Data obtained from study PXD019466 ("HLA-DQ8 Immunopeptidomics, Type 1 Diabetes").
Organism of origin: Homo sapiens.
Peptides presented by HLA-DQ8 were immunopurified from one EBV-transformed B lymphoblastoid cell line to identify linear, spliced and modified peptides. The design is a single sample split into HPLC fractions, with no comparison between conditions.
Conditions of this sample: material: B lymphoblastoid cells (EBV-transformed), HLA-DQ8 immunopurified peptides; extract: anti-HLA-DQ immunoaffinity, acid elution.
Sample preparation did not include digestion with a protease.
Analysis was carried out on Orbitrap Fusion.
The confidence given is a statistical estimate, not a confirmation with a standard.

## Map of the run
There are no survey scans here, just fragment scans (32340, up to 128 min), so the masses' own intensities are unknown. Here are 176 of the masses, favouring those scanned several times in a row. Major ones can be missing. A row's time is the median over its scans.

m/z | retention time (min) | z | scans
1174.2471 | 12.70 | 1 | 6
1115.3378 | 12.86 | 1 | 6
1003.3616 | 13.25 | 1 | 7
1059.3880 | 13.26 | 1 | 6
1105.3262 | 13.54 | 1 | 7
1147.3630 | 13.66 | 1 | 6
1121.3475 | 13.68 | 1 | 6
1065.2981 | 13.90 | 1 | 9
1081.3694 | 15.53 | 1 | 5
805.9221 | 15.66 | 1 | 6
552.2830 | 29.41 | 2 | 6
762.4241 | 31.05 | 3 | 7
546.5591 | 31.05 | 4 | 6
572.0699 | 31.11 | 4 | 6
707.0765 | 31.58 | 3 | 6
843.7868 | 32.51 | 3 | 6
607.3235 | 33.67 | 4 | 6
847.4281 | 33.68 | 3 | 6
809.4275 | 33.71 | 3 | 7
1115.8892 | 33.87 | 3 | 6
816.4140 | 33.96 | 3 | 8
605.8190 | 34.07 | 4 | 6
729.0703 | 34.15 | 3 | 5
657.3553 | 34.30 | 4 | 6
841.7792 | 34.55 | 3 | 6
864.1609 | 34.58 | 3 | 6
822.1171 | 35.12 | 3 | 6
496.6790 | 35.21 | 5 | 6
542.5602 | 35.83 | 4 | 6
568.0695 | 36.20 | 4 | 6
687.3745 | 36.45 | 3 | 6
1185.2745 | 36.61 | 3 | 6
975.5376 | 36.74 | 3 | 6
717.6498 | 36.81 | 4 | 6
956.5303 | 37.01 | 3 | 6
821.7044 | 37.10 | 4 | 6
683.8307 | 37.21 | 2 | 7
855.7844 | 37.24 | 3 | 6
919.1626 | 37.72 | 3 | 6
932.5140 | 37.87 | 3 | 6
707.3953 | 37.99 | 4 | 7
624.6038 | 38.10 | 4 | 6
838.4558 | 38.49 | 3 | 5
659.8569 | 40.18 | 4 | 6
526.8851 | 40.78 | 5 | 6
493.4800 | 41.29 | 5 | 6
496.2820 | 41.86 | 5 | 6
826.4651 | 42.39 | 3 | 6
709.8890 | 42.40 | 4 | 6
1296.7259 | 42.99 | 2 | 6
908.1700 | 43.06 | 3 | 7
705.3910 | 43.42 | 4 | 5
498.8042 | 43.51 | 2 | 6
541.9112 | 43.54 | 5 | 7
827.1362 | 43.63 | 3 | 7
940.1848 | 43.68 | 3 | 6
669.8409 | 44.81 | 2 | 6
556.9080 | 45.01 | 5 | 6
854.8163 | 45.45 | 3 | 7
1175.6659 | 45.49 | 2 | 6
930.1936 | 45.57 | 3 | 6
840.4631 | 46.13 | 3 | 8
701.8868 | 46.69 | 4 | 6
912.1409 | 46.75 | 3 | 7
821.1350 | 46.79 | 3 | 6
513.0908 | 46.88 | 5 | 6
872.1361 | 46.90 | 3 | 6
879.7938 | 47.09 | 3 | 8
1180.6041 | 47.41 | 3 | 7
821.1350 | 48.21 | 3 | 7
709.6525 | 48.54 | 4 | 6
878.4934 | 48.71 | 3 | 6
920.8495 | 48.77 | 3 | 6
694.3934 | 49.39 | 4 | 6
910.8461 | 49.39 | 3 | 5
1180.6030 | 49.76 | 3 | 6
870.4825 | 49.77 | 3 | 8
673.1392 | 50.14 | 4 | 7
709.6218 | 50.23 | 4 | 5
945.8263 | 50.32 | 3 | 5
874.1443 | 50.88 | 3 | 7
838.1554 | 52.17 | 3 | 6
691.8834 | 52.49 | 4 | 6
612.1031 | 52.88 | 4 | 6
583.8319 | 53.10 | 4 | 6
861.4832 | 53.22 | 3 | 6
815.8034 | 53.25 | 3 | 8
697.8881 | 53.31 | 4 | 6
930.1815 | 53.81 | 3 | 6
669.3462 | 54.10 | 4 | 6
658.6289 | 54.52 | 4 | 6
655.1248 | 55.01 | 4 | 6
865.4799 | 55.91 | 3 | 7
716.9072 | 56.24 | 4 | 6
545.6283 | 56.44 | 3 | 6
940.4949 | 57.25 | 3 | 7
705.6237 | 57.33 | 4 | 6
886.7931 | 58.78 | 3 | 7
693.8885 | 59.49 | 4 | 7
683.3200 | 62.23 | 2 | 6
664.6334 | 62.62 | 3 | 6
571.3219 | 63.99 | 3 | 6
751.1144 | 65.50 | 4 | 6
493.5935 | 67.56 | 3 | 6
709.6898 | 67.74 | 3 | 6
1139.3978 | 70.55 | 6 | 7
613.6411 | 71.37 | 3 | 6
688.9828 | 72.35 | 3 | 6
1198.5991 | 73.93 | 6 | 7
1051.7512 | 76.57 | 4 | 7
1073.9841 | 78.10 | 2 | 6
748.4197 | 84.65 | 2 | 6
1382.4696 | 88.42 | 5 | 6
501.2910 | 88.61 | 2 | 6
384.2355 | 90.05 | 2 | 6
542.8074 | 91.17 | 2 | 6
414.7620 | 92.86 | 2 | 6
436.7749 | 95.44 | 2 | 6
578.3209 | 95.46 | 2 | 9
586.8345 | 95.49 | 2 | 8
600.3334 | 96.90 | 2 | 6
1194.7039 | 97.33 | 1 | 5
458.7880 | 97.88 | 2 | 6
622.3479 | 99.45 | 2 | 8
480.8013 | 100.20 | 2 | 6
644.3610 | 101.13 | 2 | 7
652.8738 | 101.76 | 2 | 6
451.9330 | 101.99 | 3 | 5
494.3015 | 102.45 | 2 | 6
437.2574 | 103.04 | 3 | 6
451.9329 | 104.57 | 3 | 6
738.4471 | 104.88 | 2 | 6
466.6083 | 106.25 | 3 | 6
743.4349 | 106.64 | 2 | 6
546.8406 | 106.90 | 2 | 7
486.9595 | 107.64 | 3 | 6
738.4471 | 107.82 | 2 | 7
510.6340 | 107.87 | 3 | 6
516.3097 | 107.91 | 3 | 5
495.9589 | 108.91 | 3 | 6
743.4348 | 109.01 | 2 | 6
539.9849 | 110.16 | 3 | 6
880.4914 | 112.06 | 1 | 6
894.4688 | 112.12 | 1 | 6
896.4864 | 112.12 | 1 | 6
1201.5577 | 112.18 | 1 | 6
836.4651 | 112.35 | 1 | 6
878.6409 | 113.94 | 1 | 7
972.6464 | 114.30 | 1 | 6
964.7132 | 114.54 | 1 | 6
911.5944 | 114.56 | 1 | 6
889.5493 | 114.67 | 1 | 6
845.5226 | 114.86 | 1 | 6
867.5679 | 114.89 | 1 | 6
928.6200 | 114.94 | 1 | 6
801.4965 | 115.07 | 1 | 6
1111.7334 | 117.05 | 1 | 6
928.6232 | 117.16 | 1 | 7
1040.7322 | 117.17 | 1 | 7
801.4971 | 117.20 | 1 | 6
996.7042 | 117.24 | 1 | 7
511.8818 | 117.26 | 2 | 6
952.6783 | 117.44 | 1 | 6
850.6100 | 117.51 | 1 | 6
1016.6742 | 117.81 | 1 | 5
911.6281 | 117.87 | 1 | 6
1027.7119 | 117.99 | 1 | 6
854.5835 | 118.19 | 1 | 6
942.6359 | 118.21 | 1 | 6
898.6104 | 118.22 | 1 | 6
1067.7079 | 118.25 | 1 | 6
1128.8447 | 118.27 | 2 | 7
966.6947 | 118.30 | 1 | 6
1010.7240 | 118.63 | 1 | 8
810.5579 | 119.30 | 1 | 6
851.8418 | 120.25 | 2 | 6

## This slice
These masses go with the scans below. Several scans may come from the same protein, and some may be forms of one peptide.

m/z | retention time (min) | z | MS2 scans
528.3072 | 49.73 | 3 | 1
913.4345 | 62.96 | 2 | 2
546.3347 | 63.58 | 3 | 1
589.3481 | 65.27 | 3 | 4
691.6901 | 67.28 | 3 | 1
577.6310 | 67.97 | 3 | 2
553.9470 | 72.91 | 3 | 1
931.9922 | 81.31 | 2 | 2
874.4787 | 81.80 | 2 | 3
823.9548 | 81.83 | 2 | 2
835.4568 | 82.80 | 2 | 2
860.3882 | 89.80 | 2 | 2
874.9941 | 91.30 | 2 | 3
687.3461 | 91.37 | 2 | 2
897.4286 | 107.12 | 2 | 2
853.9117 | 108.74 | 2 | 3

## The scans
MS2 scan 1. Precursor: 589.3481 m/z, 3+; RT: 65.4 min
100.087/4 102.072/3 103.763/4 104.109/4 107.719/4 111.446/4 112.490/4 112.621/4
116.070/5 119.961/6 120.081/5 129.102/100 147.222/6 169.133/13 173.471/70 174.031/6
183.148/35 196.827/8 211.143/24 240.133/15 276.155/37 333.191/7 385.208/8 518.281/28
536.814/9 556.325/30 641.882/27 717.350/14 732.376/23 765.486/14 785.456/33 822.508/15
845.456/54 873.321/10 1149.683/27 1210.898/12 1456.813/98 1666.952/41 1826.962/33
Ranking:
  VPLSSPLKVDLVLEKE	95%
From: Ganglioside GM2 activator (GM2A, P17900)
Peaks accounted for: 169.13 = a2, 183.15 = int(PL-CO), 211.14 = int(PL), 276.16 = y2, 385.21 = int(PLSS), 518.28 = y4, 536.81 = y9 2+, 556.33 = y15 3+, 641.88 = y11 2+, 785.46 = y14 2+, 822.51 = b8, 845.46 = y7, 1149.68 = b11, 1456.81 = y13, 1666.95 = y15

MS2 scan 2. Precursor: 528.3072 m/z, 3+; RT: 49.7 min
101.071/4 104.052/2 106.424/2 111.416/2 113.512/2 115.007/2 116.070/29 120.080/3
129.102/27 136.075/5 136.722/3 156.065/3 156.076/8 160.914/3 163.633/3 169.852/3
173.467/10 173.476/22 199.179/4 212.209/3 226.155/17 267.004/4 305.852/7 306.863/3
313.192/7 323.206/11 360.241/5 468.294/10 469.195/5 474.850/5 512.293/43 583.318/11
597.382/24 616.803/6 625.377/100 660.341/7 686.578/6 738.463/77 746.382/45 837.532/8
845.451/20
Ranking:
  RGAVGALLVYDIAKH	99%
From: Ras-related protein Rab-11B (RAB11B, Q15907) (or a close relative)
Peaks accounted for: 136.08 = Imm-Y, 156.08 = y1, 313.19 = b7 2+, 468.29 = y4, 512.29 = b6, 583.32 = y5, 597.38 = a7, 625.38 = b7, 738.46 = b8, 746.38 = y6, 837.53 = b9, 845.45 = y7

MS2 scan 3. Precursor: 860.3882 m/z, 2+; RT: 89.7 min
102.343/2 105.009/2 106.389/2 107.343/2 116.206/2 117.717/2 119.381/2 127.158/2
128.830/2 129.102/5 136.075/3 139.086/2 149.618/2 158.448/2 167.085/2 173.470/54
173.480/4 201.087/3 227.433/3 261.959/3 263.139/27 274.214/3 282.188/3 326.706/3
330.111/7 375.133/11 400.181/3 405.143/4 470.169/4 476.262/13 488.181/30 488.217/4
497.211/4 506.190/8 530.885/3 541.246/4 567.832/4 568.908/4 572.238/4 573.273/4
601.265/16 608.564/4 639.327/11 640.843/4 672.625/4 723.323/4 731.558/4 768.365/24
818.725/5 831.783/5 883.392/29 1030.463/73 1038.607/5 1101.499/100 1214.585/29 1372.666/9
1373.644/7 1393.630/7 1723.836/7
Ranking:
  (+42.01)-ASM(+15.99)GTLAFDEYGRPF	99%
From: T-complex protein 1 subunit epsilon (CCT5, P48643)
Peaks accounted for: 136.08 = Imm-Y, 201.09 = b2, 263.14 = y2, 330.11 = b3-H2O, 405.14 = b4, 476.26 = y4, 488.18 = b5-H2O, 506.19 = b5, 601.27 = b6-H2O, 639.33 = y5, 768.37 = y6, 883.39 = y7, 1030.46 = y8, 1101.50 = y9, 1214.59 = y10, 1372.67 = y12, 1393.63 = b13-CH4SO

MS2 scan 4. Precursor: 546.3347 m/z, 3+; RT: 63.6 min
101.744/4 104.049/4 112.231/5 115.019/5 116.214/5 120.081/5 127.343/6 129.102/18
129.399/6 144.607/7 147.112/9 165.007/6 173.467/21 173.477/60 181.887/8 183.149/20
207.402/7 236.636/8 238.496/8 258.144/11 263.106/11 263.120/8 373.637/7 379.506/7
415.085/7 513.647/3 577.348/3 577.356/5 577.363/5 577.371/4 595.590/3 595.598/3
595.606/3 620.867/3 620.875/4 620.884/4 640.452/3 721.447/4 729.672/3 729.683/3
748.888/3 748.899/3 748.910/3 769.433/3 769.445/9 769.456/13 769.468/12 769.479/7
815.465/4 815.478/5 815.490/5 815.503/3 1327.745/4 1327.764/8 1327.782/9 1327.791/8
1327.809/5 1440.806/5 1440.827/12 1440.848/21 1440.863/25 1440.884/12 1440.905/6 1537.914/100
Against scan 1, the neutral mass is about 129.04 Da lighter. Moved by the same mass, divided by the ion's charge: scan 1's y2 to 147.11 (y1 here), y11 2+ to 577.36 (y10 2+ here), y13 to 1327.78 (y12 here), y15 to 1537.91 (y14 here).
Ranking:
  VPLSSPLKVDLVLEK	99%
From: Ganglioside GM2 activator (GM2A, P17900)
Peaks accounted for: 129.10 = y1-H2O, 147.11 = y1, 258.14 = y2-H2O, 577.36 = y10 2+, 620.88 = y11 2+, 769.47 = y14 2+, 815.49 = y7, 1327.78 = y12, 1440.86 = y13, 1537.91 = y14

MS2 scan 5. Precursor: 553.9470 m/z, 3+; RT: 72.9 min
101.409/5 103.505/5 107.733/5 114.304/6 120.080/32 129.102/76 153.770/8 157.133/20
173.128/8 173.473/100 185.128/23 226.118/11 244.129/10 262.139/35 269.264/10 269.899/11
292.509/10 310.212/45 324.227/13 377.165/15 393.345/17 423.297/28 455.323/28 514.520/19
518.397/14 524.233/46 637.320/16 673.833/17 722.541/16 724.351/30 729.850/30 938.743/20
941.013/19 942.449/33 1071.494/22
Ranking:
  IAEFKEAFSLFDKD	99%
From: Calmodulin-1 (CALM1, P0DP23)
Peaks accounted for: 120.08 = Imm-F, 157.13 = a2, 185.13 = b2, 244.13 = y2-H2O, 262.14 = y2, 377.17 = y3, 524.23 = y4, 637.32 = y5, 673.83 = y11 2+, 724.35 = y6, 942.45 = y8, 1071.49 = y9

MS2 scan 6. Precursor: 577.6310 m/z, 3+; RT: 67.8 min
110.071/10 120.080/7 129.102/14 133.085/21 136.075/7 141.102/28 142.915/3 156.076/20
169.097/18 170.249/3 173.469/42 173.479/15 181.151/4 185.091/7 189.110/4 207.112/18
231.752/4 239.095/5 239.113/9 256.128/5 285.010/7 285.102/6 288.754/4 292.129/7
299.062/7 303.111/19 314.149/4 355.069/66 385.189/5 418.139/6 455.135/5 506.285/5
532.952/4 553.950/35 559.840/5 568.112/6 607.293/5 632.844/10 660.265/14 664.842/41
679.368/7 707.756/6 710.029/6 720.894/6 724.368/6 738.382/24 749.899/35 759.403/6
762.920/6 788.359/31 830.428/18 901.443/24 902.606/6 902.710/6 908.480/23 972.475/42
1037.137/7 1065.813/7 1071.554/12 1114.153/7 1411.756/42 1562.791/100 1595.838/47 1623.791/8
Ranking:
  APSFGSLVALKELDM(+15.99)H	99%
From: Toll-like receptor 9 (TLR9, Q9NR96)
Peaks accounted for: 110.07 = Imm-H, 120.08 = Imm-F, 141.10 = a2, 156.08 = y1, 169.10 = b2, 185.09 = int(PS), 239.11 = y2-CH4SO, 256.13 = b3, 285.10 = y2-H2O, 292.13 = int(SFG), 303.11 = y2, 385.19 = b4-H2O, 418.14 = y3, 553.95 = y15 3+, 632.84 = y12-CH4SO 2+, 660.27 = y5, 664.84 = y12 2+, 738.38 = y13 2+, 759.40 = b8, 788.36 = y6, 830.43 = b9, 901.44 = y7, 908.48 = y8-CH4SO, 972.48 = y8, 1071.55 = y9, 1411.76 = b14-NH3, 1562.79 = y14, 1595.84 = y15-CH4SO

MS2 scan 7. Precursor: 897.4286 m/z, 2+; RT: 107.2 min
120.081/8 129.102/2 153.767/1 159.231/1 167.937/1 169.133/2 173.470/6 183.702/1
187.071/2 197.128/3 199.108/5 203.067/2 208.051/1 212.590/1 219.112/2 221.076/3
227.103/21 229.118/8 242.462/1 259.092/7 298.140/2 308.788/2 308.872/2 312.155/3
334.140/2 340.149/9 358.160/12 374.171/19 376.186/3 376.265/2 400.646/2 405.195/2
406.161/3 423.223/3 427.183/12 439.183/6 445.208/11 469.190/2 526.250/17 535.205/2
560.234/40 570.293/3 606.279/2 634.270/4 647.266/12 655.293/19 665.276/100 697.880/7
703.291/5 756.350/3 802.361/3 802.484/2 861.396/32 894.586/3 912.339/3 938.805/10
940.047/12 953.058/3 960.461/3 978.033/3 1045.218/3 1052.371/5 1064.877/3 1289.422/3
Ranking:
  EEVEFISVPVPEFADS	99%
From: Integral membrane protein 2B (ITM2B, Q9Y287)
Peaks accounted for: 120.08 = Imm-F, 169.13 = int(VP-CO), 187.07 = int(AD), 197.13 = int(VP), 199.11 = int(PE-CO), 203.07 = y2-H2O, 219.11 = int(FA), 221.08 = y2, 227.10 = int(PE), 229.12 = int(EV), 259.09 = b2, 334.14 = int(FAD), 340.15 = b3-H2O, 358.16 = b3, 374.17 = int(PEF), 376.19 = int(VEF), 423.22 = int(PVPE), 439.18 = y4, 445.21 = int(PEFA), 469.19 = b4-H2O, 560.23 = int(PEFAD), 570.29 = int(PVPEF), 606.28 = a5, 634.27 = b5, 647.27 = y6-H2O, 665.28 = y6, 861.40 = y8, 960.46 = y9

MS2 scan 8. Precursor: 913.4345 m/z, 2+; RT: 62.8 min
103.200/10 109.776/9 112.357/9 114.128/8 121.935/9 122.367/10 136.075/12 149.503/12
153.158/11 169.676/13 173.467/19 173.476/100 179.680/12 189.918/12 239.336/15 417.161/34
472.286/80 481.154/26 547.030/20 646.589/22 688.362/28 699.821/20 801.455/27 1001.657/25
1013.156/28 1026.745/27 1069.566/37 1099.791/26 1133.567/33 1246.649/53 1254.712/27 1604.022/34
Ranking:
  YSDDVLANM(+15.99)ISEPRIS	90%
From: Amyloid-beta precursor protein (APP, P05067)
Peaks accounted for: 136.08 = Imm-Y, 417.16 = int(SDDV), 472.29 = y4, 481.15 = b4, 688.36 = y6, 801.46 = y7, 1069.57 = y10-CH4SO, 1133.57 = y10, 1246.65 = y11

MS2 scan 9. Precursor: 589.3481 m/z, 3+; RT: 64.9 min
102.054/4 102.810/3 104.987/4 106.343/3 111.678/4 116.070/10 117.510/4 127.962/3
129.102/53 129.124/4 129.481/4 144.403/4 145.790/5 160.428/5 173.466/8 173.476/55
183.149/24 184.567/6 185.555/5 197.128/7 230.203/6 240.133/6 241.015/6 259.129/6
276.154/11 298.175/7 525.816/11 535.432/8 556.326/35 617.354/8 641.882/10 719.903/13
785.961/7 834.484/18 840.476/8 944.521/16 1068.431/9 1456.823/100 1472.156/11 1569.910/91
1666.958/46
The same precursor as scan 1. Recurring here: scan 1's y2, y11 2+, y13, y15 and y15 3+.
Ranking:
  VPLSSPLKVDLVLEKE	90%
From: Ganglioside GM2 activator (GM2A, P17900)
Peaks accounted for: 102.05 = Imm-E, 197.13 = b2, 259.13 = y2-NH3, 276.15 = y2, 298.18 = int(PLS), 556.33 = y15 3+, 617.35 = y5, 641.88 = y11 2+, 719.90 = y13-H2O 2+, 944.52 = y8, 1456.82 = y13, 1569.91 = y14, 1666.96 = y15

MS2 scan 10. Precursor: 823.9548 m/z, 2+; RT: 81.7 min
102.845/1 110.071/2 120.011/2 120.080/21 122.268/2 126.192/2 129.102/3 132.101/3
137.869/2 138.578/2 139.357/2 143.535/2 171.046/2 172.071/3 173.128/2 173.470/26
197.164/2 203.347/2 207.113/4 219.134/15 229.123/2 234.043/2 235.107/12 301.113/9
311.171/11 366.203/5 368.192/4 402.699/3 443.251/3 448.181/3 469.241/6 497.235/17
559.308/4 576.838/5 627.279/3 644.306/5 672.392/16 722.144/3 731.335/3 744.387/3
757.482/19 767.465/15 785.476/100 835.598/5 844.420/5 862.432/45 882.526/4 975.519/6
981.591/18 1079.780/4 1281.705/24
Ranking:
  KTTVELLPVNGEFSL	99%
From: Amyloid-beta precursor protein (APP, P05067)
Peaks accounted for: 120.08 = Imm-F, 132.10 = y1, 172.07 = int(NG), 207.11 = int(FS-CO), 219.13 = y2, 235.11 = int(FS), 301.11 = int(NGE), 311.17 = int(PVN), 366.20 = y3, 368.19 = int(PVNG), 443.25 = int(TVEL), 448.18 = int(NGEF), 497.24 = int(PVNGE), 559.31 = b5, 576.84 = b11 2+, 644.31 = int(PVNGEF), 672.39 = b6, 757.48 = a7, 767.47 = b7-H2O, 785.48 = b7, 844.42 = y8-H2O, 862.43 = y8, 882.53 = b8, 975.52 = y9, 981.59 = b9, 1281.71 = b12

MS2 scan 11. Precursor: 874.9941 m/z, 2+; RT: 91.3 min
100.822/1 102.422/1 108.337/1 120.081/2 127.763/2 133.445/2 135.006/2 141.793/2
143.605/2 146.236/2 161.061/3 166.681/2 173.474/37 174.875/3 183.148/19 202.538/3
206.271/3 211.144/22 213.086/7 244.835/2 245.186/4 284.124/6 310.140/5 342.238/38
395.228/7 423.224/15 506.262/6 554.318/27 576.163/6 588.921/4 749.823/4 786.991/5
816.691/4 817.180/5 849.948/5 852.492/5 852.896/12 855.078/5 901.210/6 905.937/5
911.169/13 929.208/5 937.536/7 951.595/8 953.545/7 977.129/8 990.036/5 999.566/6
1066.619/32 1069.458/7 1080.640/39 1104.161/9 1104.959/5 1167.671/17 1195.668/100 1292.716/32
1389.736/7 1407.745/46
Ranking:
  DPAVIRSLTLEPDPII	99%
From: Ganglioside GM2 activator (GM2A, P17900)
Peaks accounted for: 183.15 = int(PI-CO), 211.14 = int(PI), 213.09 = b2, 245.19 = y2, 284.12 = b3, 310.14 = int(PDP), 342.24 = y3, 423.22 = int(PDPI), 554.32 = y5, 852.49 = b8, 953.55 = b9, 1066.62 = b10, 1167.67 = a11, 1195.67 = b11, 1292.72 = b12, 1389.74 = b13-H2O, 1407.75 = b13

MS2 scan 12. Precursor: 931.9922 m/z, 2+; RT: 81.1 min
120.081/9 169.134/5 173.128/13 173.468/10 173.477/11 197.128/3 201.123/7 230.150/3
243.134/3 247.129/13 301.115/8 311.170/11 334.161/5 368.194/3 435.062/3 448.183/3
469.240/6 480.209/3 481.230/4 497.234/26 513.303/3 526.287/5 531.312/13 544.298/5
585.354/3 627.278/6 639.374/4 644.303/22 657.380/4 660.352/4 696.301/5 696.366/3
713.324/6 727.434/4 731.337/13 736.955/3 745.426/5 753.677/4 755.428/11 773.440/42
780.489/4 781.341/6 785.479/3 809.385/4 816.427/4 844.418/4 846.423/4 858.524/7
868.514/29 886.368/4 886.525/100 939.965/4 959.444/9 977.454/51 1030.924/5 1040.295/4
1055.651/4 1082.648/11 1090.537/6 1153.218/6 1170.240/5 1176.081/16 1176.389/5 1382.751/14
Ranking:
  TKTTVELLPVNGEFSLD	99%
From: Amyloid-beta precursor protein (APP, P05067)
Peaks accounted for: 120.08 = Imm-F, 169.13 = int(PV-CO), 173.13 = int(TV-CO), 197.13 = int(PV), 201.12 = int(TV), 230.15 = b2, 243.13 = int(EL), 247.13 = y2, 301.12 = int(NGE), 311.17 = int(PVN), 334.16 = y3, 368.19 = int(PVNG), 448.18 = int(NGEF), 481.23 = y4, 497.23 = int(PVNGE), 513.30 = b5-H2O, 531.31 = b5, 644.30 = int(PVNGEF), 660.35 = b6, 755.43 = b7-H2O, 773.44 = b7, 781.34 = y7, 858.52 = a8, 868.51 = b8-H2O, 886.53 = b8, 959.44 = y9-H2O, 977.45 = y9, 1082.65 = b10, 1090.54 = y10, 1382.75 = b13

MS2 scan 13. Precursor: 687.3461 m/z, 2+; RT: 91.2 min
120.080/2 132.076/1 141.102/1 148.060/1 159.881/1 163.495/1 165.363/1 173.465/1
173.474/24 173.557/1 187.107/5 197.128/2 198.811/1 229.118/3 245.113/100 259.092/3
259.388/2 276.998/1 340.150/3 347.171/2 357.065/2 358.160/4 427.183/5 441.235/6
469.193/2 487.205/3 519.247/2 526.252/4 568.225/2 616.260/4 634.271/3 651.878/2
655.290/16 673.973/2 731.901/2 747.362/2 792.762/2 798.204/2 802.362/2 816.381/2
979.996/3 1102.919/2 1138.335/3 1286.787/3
Compared with scan 7, this peptide measures about 420.16 Da lighter. Shared peaks include scan 7's b2, b3 and b5. Moved by the same mass: that scan's y6 to 245.11 (y2 here), y8 to 441.24 (y4 here).
Ranking:
  EEVEFISVPVPE	99%
From: Integral membrane protein 2B (ITM2B, Q9Y287)
Peaks accounted for: 120.08 = Imm-F, 148.06 = y1, 187.11 = int(SV), 197.13 = int(VP), 229.12 = int(EV), 245.11 = y2, 259.09 = b2, 340.15 = b3-H2O, 358.16 = b3, 441.24 = y4, 469.19 = b4-H2O, 487.21 = b4, 616.26 = b5-H2O, 634.27 = b5, 747.36 = b6, 816.38 = b7-H2O

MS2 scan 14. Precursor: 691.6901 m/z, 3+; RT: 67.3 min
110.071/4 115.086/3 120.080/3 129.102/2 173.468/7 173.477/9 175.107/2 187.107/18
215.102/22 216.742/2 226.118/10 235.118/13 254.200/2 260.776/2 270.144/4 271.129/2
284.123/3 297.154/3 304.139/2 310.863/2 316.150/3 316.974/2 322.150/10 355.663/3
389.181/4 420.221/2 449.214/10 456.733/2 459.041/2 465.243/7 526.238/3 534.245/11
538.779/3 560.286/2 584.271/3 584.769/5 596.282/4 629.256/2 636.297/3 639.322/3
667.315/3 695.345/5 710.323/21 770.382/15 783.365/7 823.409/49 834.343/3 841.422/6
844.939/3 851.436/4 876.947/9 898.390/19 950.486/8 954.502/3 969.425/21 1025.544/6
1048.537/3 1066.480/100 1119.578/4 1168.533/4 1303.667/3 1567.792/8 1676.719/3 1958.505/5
Ranking:
  SPHPYQLPQALAPHVDFVG	90%
From: Tripeptidyl-peptidase 1 (TPP1, O14773)
Peaks accounted for: 110.07 = Imm-H, 120.08 = Imm-F, 175.11 = y2, 297.15 = int(PQA), 304.14 = b3-H2O, 322.15 = b3, 355.66 = b6 2+, 389.18 = int(PYQ), 449.21 = int(PHVD), 526.24 = int(HPYQ), 560.29 = b10 2+, 596.28 = int(PHVDF), 710.32 = b6, 770.38 = y7, 823.41 = b7, 841.42 = y8, 954.50 = y9, 1025.54 = y10, 1048.54 = b9, 1303.67 = b12

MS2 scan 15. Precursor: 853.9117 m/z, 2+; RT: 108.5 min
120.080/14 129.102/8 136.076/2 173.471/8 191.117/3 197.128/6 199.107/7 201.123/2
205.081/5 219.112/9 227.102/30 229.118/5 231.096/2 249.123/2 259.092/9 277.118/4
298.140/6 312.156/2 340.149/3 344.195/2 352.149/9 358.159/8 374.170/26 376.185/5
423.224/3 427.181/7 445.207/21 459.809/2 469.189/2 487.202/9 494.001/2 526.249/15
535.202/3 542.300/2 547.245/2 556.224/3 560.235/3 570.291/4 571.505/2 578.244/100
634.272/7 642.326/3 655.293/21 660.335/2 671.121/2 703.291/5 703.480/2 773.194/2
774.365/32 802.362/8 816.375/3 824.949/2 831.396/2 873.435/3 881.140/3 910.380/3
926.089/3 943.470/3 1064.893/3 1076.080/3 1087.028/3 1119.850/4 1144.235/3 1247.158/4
Relative to scan 7, the neutral mass is about 87.03 Da lighter. Shared peaks include scan 7's b2, b3 and b5. Shifted by that mass: that scan's y4 to 352.15 (y3 here), y6 to 578.24 (y5 here), y8 to 774.37 (y7 here), y9 to 873.44 (y8 here).
Ranking:
  EEVEFISVPVPEFAD	99%
From: Integral membrane protein 2B (ITM2B, Q9Y287)
Peaks accounted for: 120.08 = Imm-F, 191.12 = int(FA-CO), 197.13 = int(VP), 199.11 = int(PE-CO), 201.12 = int(IS), 205.08 = y2, 219.11 = int(FA), 227.10 = int(PE), 229.12 = int(EV), 231.10 = a2, 249.12 = int(EF-CO), 259.09 = b2, 277.12 = int(EF), 340.15 = b3-H2O, 352.15 = y3, 358.16 = b3, 374.17 = int(PEF), 376.19 = int(VEF), 423.22 = int(PVPE), 445.21 = int(PEFA), 469.19 = b4-H2O, 487.20 = b4, 560.24 = y5-H2O, 570.29 = int(PVPEF), 578.24 = y5, 634.27 = b5, 774.37 = y7, 816.38 = b7-H2O, 873.44 = y8

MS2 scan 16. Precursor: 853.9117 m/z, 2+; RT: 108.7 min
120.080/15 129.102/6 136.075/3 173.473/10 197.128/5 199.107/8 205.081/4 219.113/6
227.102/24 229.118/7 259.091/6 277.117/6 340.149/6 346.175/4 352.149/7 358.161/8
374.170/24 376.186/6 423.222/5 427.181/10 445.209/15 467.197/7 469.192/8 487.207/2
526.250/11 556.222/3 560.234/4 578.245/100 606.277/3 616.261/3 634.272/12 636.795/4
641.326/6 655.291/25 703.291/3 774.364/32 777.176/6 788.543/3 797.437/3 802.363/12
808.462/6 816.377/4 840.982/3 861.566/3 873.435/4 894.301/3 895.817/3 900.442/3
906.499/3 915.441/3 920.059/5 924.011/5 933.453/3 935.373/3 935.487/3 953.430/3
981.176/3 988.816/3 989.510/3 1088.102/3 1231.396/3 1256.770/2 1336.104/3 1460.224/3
The same precursor as scan 15 and at about the same time. The peaks in common include that scan's b3, b4, b5, y2, y3, y5, y7 and y8.
Ranking:
  EEVEFISVPVPEFAD	99%
From: Integral membrane protein 2B (ITM2B, Q9Y287)
Peaks accounted for: 120.08 = Imm-F, 197.13 = int(VP), 199.11 = int(PE-CO), 205.08 = y2, 219.11 = int(FA), 227.10 = int(PE), 229.12 = int(EV), 259.09 = b2, 277.12 = int(EF), 340.15 = b3-H2O, 352.15 = y3, 358.16 = b3, 374.17 = int(PEF), 376.19 = int(VEF), 423.22 = int(PVPE), 445.21 = int(PEFA), 469.19 = b4-H2O, 487.21 = b4, 560.23 = y5-H2O, 578.25 = y5, 606.28 = a5, 616.26 = b5-H2O, 634.27 = b5, 641.33 = int(PVPEFA), 774.36 = y7, 816.38 = b7-H2O, 873.44 = y8, 915.44 = b8-H2O, 933.45 = b8

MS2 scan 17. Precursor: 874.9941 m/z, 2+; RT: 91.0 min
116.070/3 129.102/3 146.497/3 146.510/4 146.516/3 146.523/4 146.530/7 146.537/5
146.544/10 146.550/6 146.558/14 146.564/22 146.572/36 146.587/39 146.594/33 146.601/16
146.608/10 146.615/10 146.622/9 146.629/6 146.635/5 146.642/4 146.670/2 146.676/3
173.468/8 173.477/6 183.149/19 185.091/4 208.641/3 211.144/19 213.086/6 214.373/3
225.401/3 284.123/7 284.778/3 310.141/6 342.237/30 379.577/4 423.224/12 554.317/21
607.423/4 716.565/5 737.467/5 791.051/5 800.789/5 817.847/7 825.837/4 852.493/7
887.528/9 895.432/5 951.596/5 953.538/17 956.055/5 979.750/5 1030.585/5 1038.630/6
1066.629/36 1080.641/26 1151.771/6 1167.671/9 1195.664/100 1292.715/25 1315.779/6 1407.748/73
The same precursor as scan 11 and at about the same time. The peaks in common include that scan's b8, b9, b10, b11, b12, b13, y3 and y5.
Ranking:
  DPAVIRSLTLEPDPII	99%
From: Ganglioside GM2 activator (GM2A, P17900)
Peaks accounted for: 183.15 = int(PI-CO), 185.09 = a2, 211.14 = int(PI), 213.09 = b2, 284.12 = b3, 310.14 = int(PDP), 342.24 = y3, 423.22 = int(PDPI), 554.32 = y5, 852.49 = b8, 953.54 = b9, 1038.63 = a10, 1066.63 = b10, 1167.67 = a11, 1195.66 = b11, 1292.72 = b12, 1407.75 = b13

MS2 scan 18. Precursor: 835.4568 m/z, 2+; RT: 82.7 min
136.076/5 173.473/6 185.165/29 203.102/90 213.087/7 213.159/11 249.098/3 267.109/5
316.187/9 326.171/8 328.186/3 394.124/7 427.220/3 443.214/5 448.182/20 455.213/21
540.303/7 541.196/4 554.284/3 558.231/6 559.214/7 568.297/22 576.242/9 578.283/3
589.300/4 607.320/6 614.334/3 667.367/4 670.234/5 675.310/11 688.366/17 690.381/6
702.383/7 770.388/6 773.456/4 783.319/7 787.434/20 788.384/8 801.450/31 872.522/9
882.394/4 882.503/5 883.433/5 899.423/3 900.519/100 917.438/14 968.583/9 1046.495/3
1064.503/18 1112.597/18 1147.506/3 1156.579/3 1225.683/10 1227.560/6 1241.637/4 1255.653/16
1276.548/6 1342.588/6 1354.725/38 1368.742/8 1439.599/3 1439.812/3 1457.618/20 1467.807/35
Ranking:
  LPKSEFVVPDLELPS	99%
From: Ganglioside GM2 activator (GM2A, P17900)
Peaks accounted for: 203.10 = y2, 213.09 = int(PD), 316.19 = y3, 326.17 = int(PDL), 427.22 = y4-H2O, 455.21 = int(PDLE), 540.30 = y5-H2O, 568.30 = int(PDLEL), 589.30 = int(PKSEF), 688.37 = int(PKSEFV), 702.38 = b6, 770.39 = y7, 773.46 = a7, 801.45 = b7, 872.52 = a8, 882.50 = b8-H2O, 900.52 = b8, 1112.60 = b10, 1225.68 = b11, 1354.73 = b12, 1439.81 = a13, 1467.81 = b13

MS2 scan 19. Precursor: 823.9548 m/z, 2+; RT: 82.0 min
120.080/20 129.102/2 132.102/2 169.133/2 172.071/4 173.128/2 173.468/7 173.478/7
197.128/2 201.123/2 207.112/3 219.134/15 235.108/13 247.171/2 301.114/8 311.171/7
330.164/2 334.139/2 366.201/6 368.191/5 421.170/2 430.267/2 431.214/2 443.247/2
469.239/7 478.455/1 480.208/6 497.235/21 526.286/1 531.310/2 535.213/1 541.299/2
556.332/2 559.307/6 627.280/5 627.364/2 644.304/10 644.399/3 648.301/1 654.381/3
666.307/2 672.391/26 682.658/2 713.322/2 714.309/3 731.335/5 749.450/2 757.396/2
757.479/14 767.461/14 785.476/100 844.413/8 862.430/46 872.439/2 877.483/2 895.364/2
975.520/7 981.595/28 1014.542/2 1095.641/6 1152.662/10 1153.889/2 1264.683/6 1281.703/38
The same precursor as scan 10 and at about the same time. The peaks in common include that scan's b7, b9, b12, y1, y2, y3, y8 and y9.
Ranking:
  KTTVELLPVNGEFSL	99%
From: Amyloid-beta precursor protein (APP, P05067)
Peaks accounted for: 120.08 = Imm-F, 132.10 = y1, 169.13 = int(PV-CO), 172.07 = int(NG), 197.13 = int(PV), 201.12 = y2-H2O, 207.11 = int(FS-CO), 219.13 = y2, 235.11 = int(FS), 301.11 = int(NGE), 311.17 = int(PVN), 330.16 = int(TVE), 334.14 = int(GEF), 366.20 = y3, 368.19 = int(PVNG), 421.17 = int(GEFS), 430.27 = b4, 431.21 = int(TTVE), 443.25 = int(TVEL), 497.24 = int(PVNGE), 531.31 = a5, 541.30 = b5-H2O, 559.31 = b5, 644.30 = int(PVNGEF), 644.40 = a6, 648.30 = y6-H2O, 654.38 = b6-H2O, 666.31 = y6, 672.39 = b6, 757.48 = a7, 767.46 = b7-H2O, 785.48 = b7, 844.41 = y8-H2O, 862.43 = y8, 975.52 = y9, 981.60 = b9, 1095.64 = b10, 1152.66 = b11, 1264.68 = b12-NH3, 1281.70 = b12

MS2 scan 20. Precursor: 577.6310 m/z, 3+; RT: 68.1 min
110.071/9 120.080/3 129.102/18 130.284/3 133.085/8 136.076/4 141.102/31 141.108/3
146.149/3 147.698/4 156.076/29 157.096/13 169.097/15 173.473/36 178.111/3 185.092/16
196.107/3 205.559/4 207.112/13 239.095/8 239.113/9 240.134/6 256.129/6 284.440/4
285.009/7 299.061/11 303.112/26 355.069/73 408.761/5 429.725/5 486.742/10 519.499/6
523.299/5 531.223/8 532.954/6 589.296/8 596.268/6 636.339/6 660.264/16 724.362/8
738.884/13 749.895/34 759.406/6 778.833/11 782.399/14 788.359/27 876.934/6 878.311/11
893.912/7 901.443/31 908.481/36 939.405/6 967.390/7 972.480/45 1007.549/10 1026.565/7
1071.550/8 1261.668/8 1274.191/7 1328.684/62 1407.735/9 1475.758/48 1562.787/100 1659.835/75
The same precursor as scan 6 and at about the same time. Recurring here: scan 6's y1, y2, y5, y6, y7, y8, y9 and y14.
Ranking:
  APSFGSLVALKELDM(+15.99)H	99%
From: Toll-like receptor 9 (TLR9, Q9NR96)
Peaks accounted for: 110.07 = Imm-H, 120.08 = Imm-F, 141.10 = a2, 156.08 = y1, 157.10 = int(PS-CO), 169.10 = b2, 185.09 = int(PS), 239.11 = y2-CH4SO, 256.13 = b3, 303.11 = y2, 486.74 = y8 2+, 531.22 = y4, 589.30 = int(PSFGSL), 596.27 = y5-CH4SO, 636.34 = y11 2+, 660.26 = y5, 724.36 = y6-CH4SO, 759.41 = b8, 788.36 = y6, 901.44 = y7, 908.48 = y8-CH4SO, 972.48 = y8, 1007.55 = y9-CH4SO, 1071.55 = y9, 1328.68 = y12, 1475.76 = y13, 1562.79 = y14, 1659.84 = y15

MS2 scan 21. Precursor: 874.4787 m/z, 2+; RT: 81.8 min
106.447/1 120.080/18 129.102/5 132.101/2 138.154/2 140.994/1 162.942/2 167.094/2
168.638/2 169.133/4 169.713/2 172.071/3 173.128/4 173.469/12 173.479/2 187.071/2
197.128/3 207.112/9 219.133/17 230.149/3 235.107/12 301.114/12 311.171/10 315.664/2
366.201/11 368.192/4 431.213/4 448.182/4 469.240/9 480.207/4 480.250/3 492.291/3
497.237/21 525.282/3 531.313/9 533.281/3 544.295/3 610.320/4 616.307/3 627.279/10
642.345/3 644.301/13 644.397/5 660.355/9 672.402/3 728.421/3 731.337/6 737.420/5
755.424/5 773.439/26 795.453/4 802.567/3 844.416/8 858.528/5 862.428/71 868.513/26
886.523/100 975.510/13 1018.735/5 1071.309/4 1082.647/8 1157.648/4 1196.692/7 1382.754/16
Relative to scan 10, this peptide measures about 101.05 Da heavier. Recurring here: scan 10's y1, y2, y3, y8 and y9. Moved by the same mass: that scan's b5 to 660.36 (b6 here), b6 to 773.44 (b7 here), b7 to 886.52 (b8 here), b9 to 1082.65 (b10 here), b12 to 1382.75 (b13 here).
Ranking:
  TKTTVELLPVNGEFSL	99%
From: Amyloid-beta precursor protein (APP, P05067)
Peaks accounted for: 120.08 = Imm-F, 132.10 = y1, 169.13 = int(PV-CO), 172.07 = int(NG), 187.07 = int(GE), 197.13 = int(PV), 207.11 = int(FS-CO), 219.13 = y2, 230.15 = b2, 235.11 = int(FS), 301.11 = int(NGE), 311.17 = int(PVN), 366.20 = y3, 368.19 = int(PVNG), 431.21 = int(TTVE), 448.18 = int(NGEF), 492.29 = b9 2+, 497.24 = int(PVNGE), 531.31 = b5, 642.35 = b6-H2O, 644.30 = int(PVNGEF), 660.36 = b6, 755.42 = b7-H2O, 773.44 = b7, 844.42 = y8-H2O, 858.53 = a8, 862.43 = y8, 868.51 = b8-H2O, 886.52 = b8, 975.51 = y9, 1082.65 = b10, 1196.69 = b11, 1382.75 = b13

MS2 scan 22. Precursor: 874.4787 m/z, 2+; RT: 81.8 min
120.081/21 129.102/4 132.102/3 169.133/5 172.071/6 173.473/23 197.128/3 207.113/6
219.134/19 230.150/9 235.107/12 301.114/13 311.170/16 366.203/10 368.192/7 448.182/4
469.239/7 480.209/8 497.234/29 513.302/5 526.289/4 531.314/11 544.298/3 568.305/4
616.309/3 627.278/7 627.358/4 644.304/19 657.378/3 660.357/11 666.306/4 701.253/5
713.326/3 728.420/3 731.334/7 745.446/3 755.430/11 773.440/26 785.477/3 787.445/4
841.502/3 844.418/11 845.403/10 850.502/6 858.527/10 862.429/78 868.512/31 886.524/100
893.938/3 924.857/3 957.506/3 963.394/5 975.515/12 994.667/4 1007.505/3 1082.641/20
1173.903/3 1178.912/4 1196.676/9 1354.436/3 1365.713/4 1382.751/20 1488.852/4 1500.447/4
The same precursor as scan 21 and at about the same time. Recurring here: scan 21's b8, b10, b13, y1, y2, y3, y8 and y9.
Ranking:
  TKTTVELLPVNGEFSL	99%
From: Amyloid-beta precursor protein (APP, P05067)
Peaks accounted for: 120.08 = Imm-F, 132.10 = y1, 169.13 = int(PV-CO), 172.07 = int(NG), 197.13 = int(PV), 207.11 = int(FS-CO), 219.13 = y2, 230.15 = b2, 235.11 = int(FS), 301.11 = int(NGE), 311.17 = int(PVN), 366.20 = y3, 368.19 = int(PVNG), 448.18 = int(NGEF), 497.23 = int(PVNGE), 513.30 = b5-H2O, 531.31 = b5, 627.36 = b12 2+, 644.30 = int(PVNGEF), 660.36 = b6, 666.31 = y6, 745.45 = a7, 755.43 = b7-H2O, 773.44 = b7, 844.42 = y8-H2O, 845.40 = y8-NH3, 858.53 = a8, 862.43 = y8, 868.51 = b8-H2O, 886.52 = b8, 957.51 = y9-H2O, 975.52 = y9, 1082.64 = b10, 1382.75 = b13

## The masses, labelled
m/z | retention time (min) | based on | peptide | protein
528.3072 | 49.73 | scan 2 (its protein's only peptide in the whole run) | RGAVGALLVYDIAKH | RAB11B (or a close relative) (rests on one peptide)
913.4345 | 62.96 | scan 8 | YSDDVLANM(+15.99)ISEPRIS | APP
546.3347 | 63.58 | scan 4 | VPLSSPLKVDLVLEK | GM2A
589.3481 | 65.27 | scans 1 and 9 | VPLSSPLKVDLVLEKE | GM2A
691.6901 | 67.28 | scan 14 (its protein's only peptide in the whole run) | SPHPYQLPQALAPHVDFVG | TPP1 (rests on one peptide)
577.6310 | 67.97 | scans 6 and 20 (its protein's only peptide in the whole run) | APSFGSLVALKELDM(+15.99)H | TLR9 (rests on one peptide)
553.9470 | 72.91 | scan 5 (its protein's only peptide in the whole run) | IAEFKEAFSLFDKD | CALM1 (rests on one peptide)
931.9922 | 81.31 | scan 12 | TKTTVELLPVNGEFSLD | APP
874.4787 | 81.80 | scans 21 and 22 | TKTTVELLPVNGEFSL | APP
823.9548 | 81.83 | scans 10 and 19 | KTTVELLPVNGEFSL | APP
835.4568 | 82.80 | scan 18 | LPKSEFVVPDLELPS | GM2A
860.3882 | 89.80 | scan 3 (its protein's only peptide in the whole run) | (+42.01)-ASM(+15.99)GTLAFDEYGRPF | CCT5 (rests on one peptide)
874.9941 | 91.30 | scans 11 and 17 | DPAVIRSLTLEPDPII | GM2A
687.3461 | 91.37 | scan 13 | EEVEFISVPVPE | ITM2B
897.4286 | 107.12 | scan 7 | EEVEFISVPVPEFADS | ITM2B
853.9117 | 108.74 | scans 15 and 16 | EEVEFISVPVPEFAD | ITM2B

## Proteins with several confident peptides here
- Scans 1, 4, 9, 11, 17 and 18: 4 peptides of Ganglioside GM2 activator (GM2A, P17900). These scans cover residues 44-59, 74-89 and 147-161 of its 193 residues.
- Scans 7, 13, 15 and 16: 3 peptides of Integral membrane protein 2B (ITM2B, Q9Y287). These scans cover residues 125-140 of its 266 residues.
- Scans 8, 10, 12, 19, 21 and 22: 4 peptides of Amyloid-beta precursor protein (APP, P05067). These scans cover residues 572-587 and 600-616 of its 770 residues.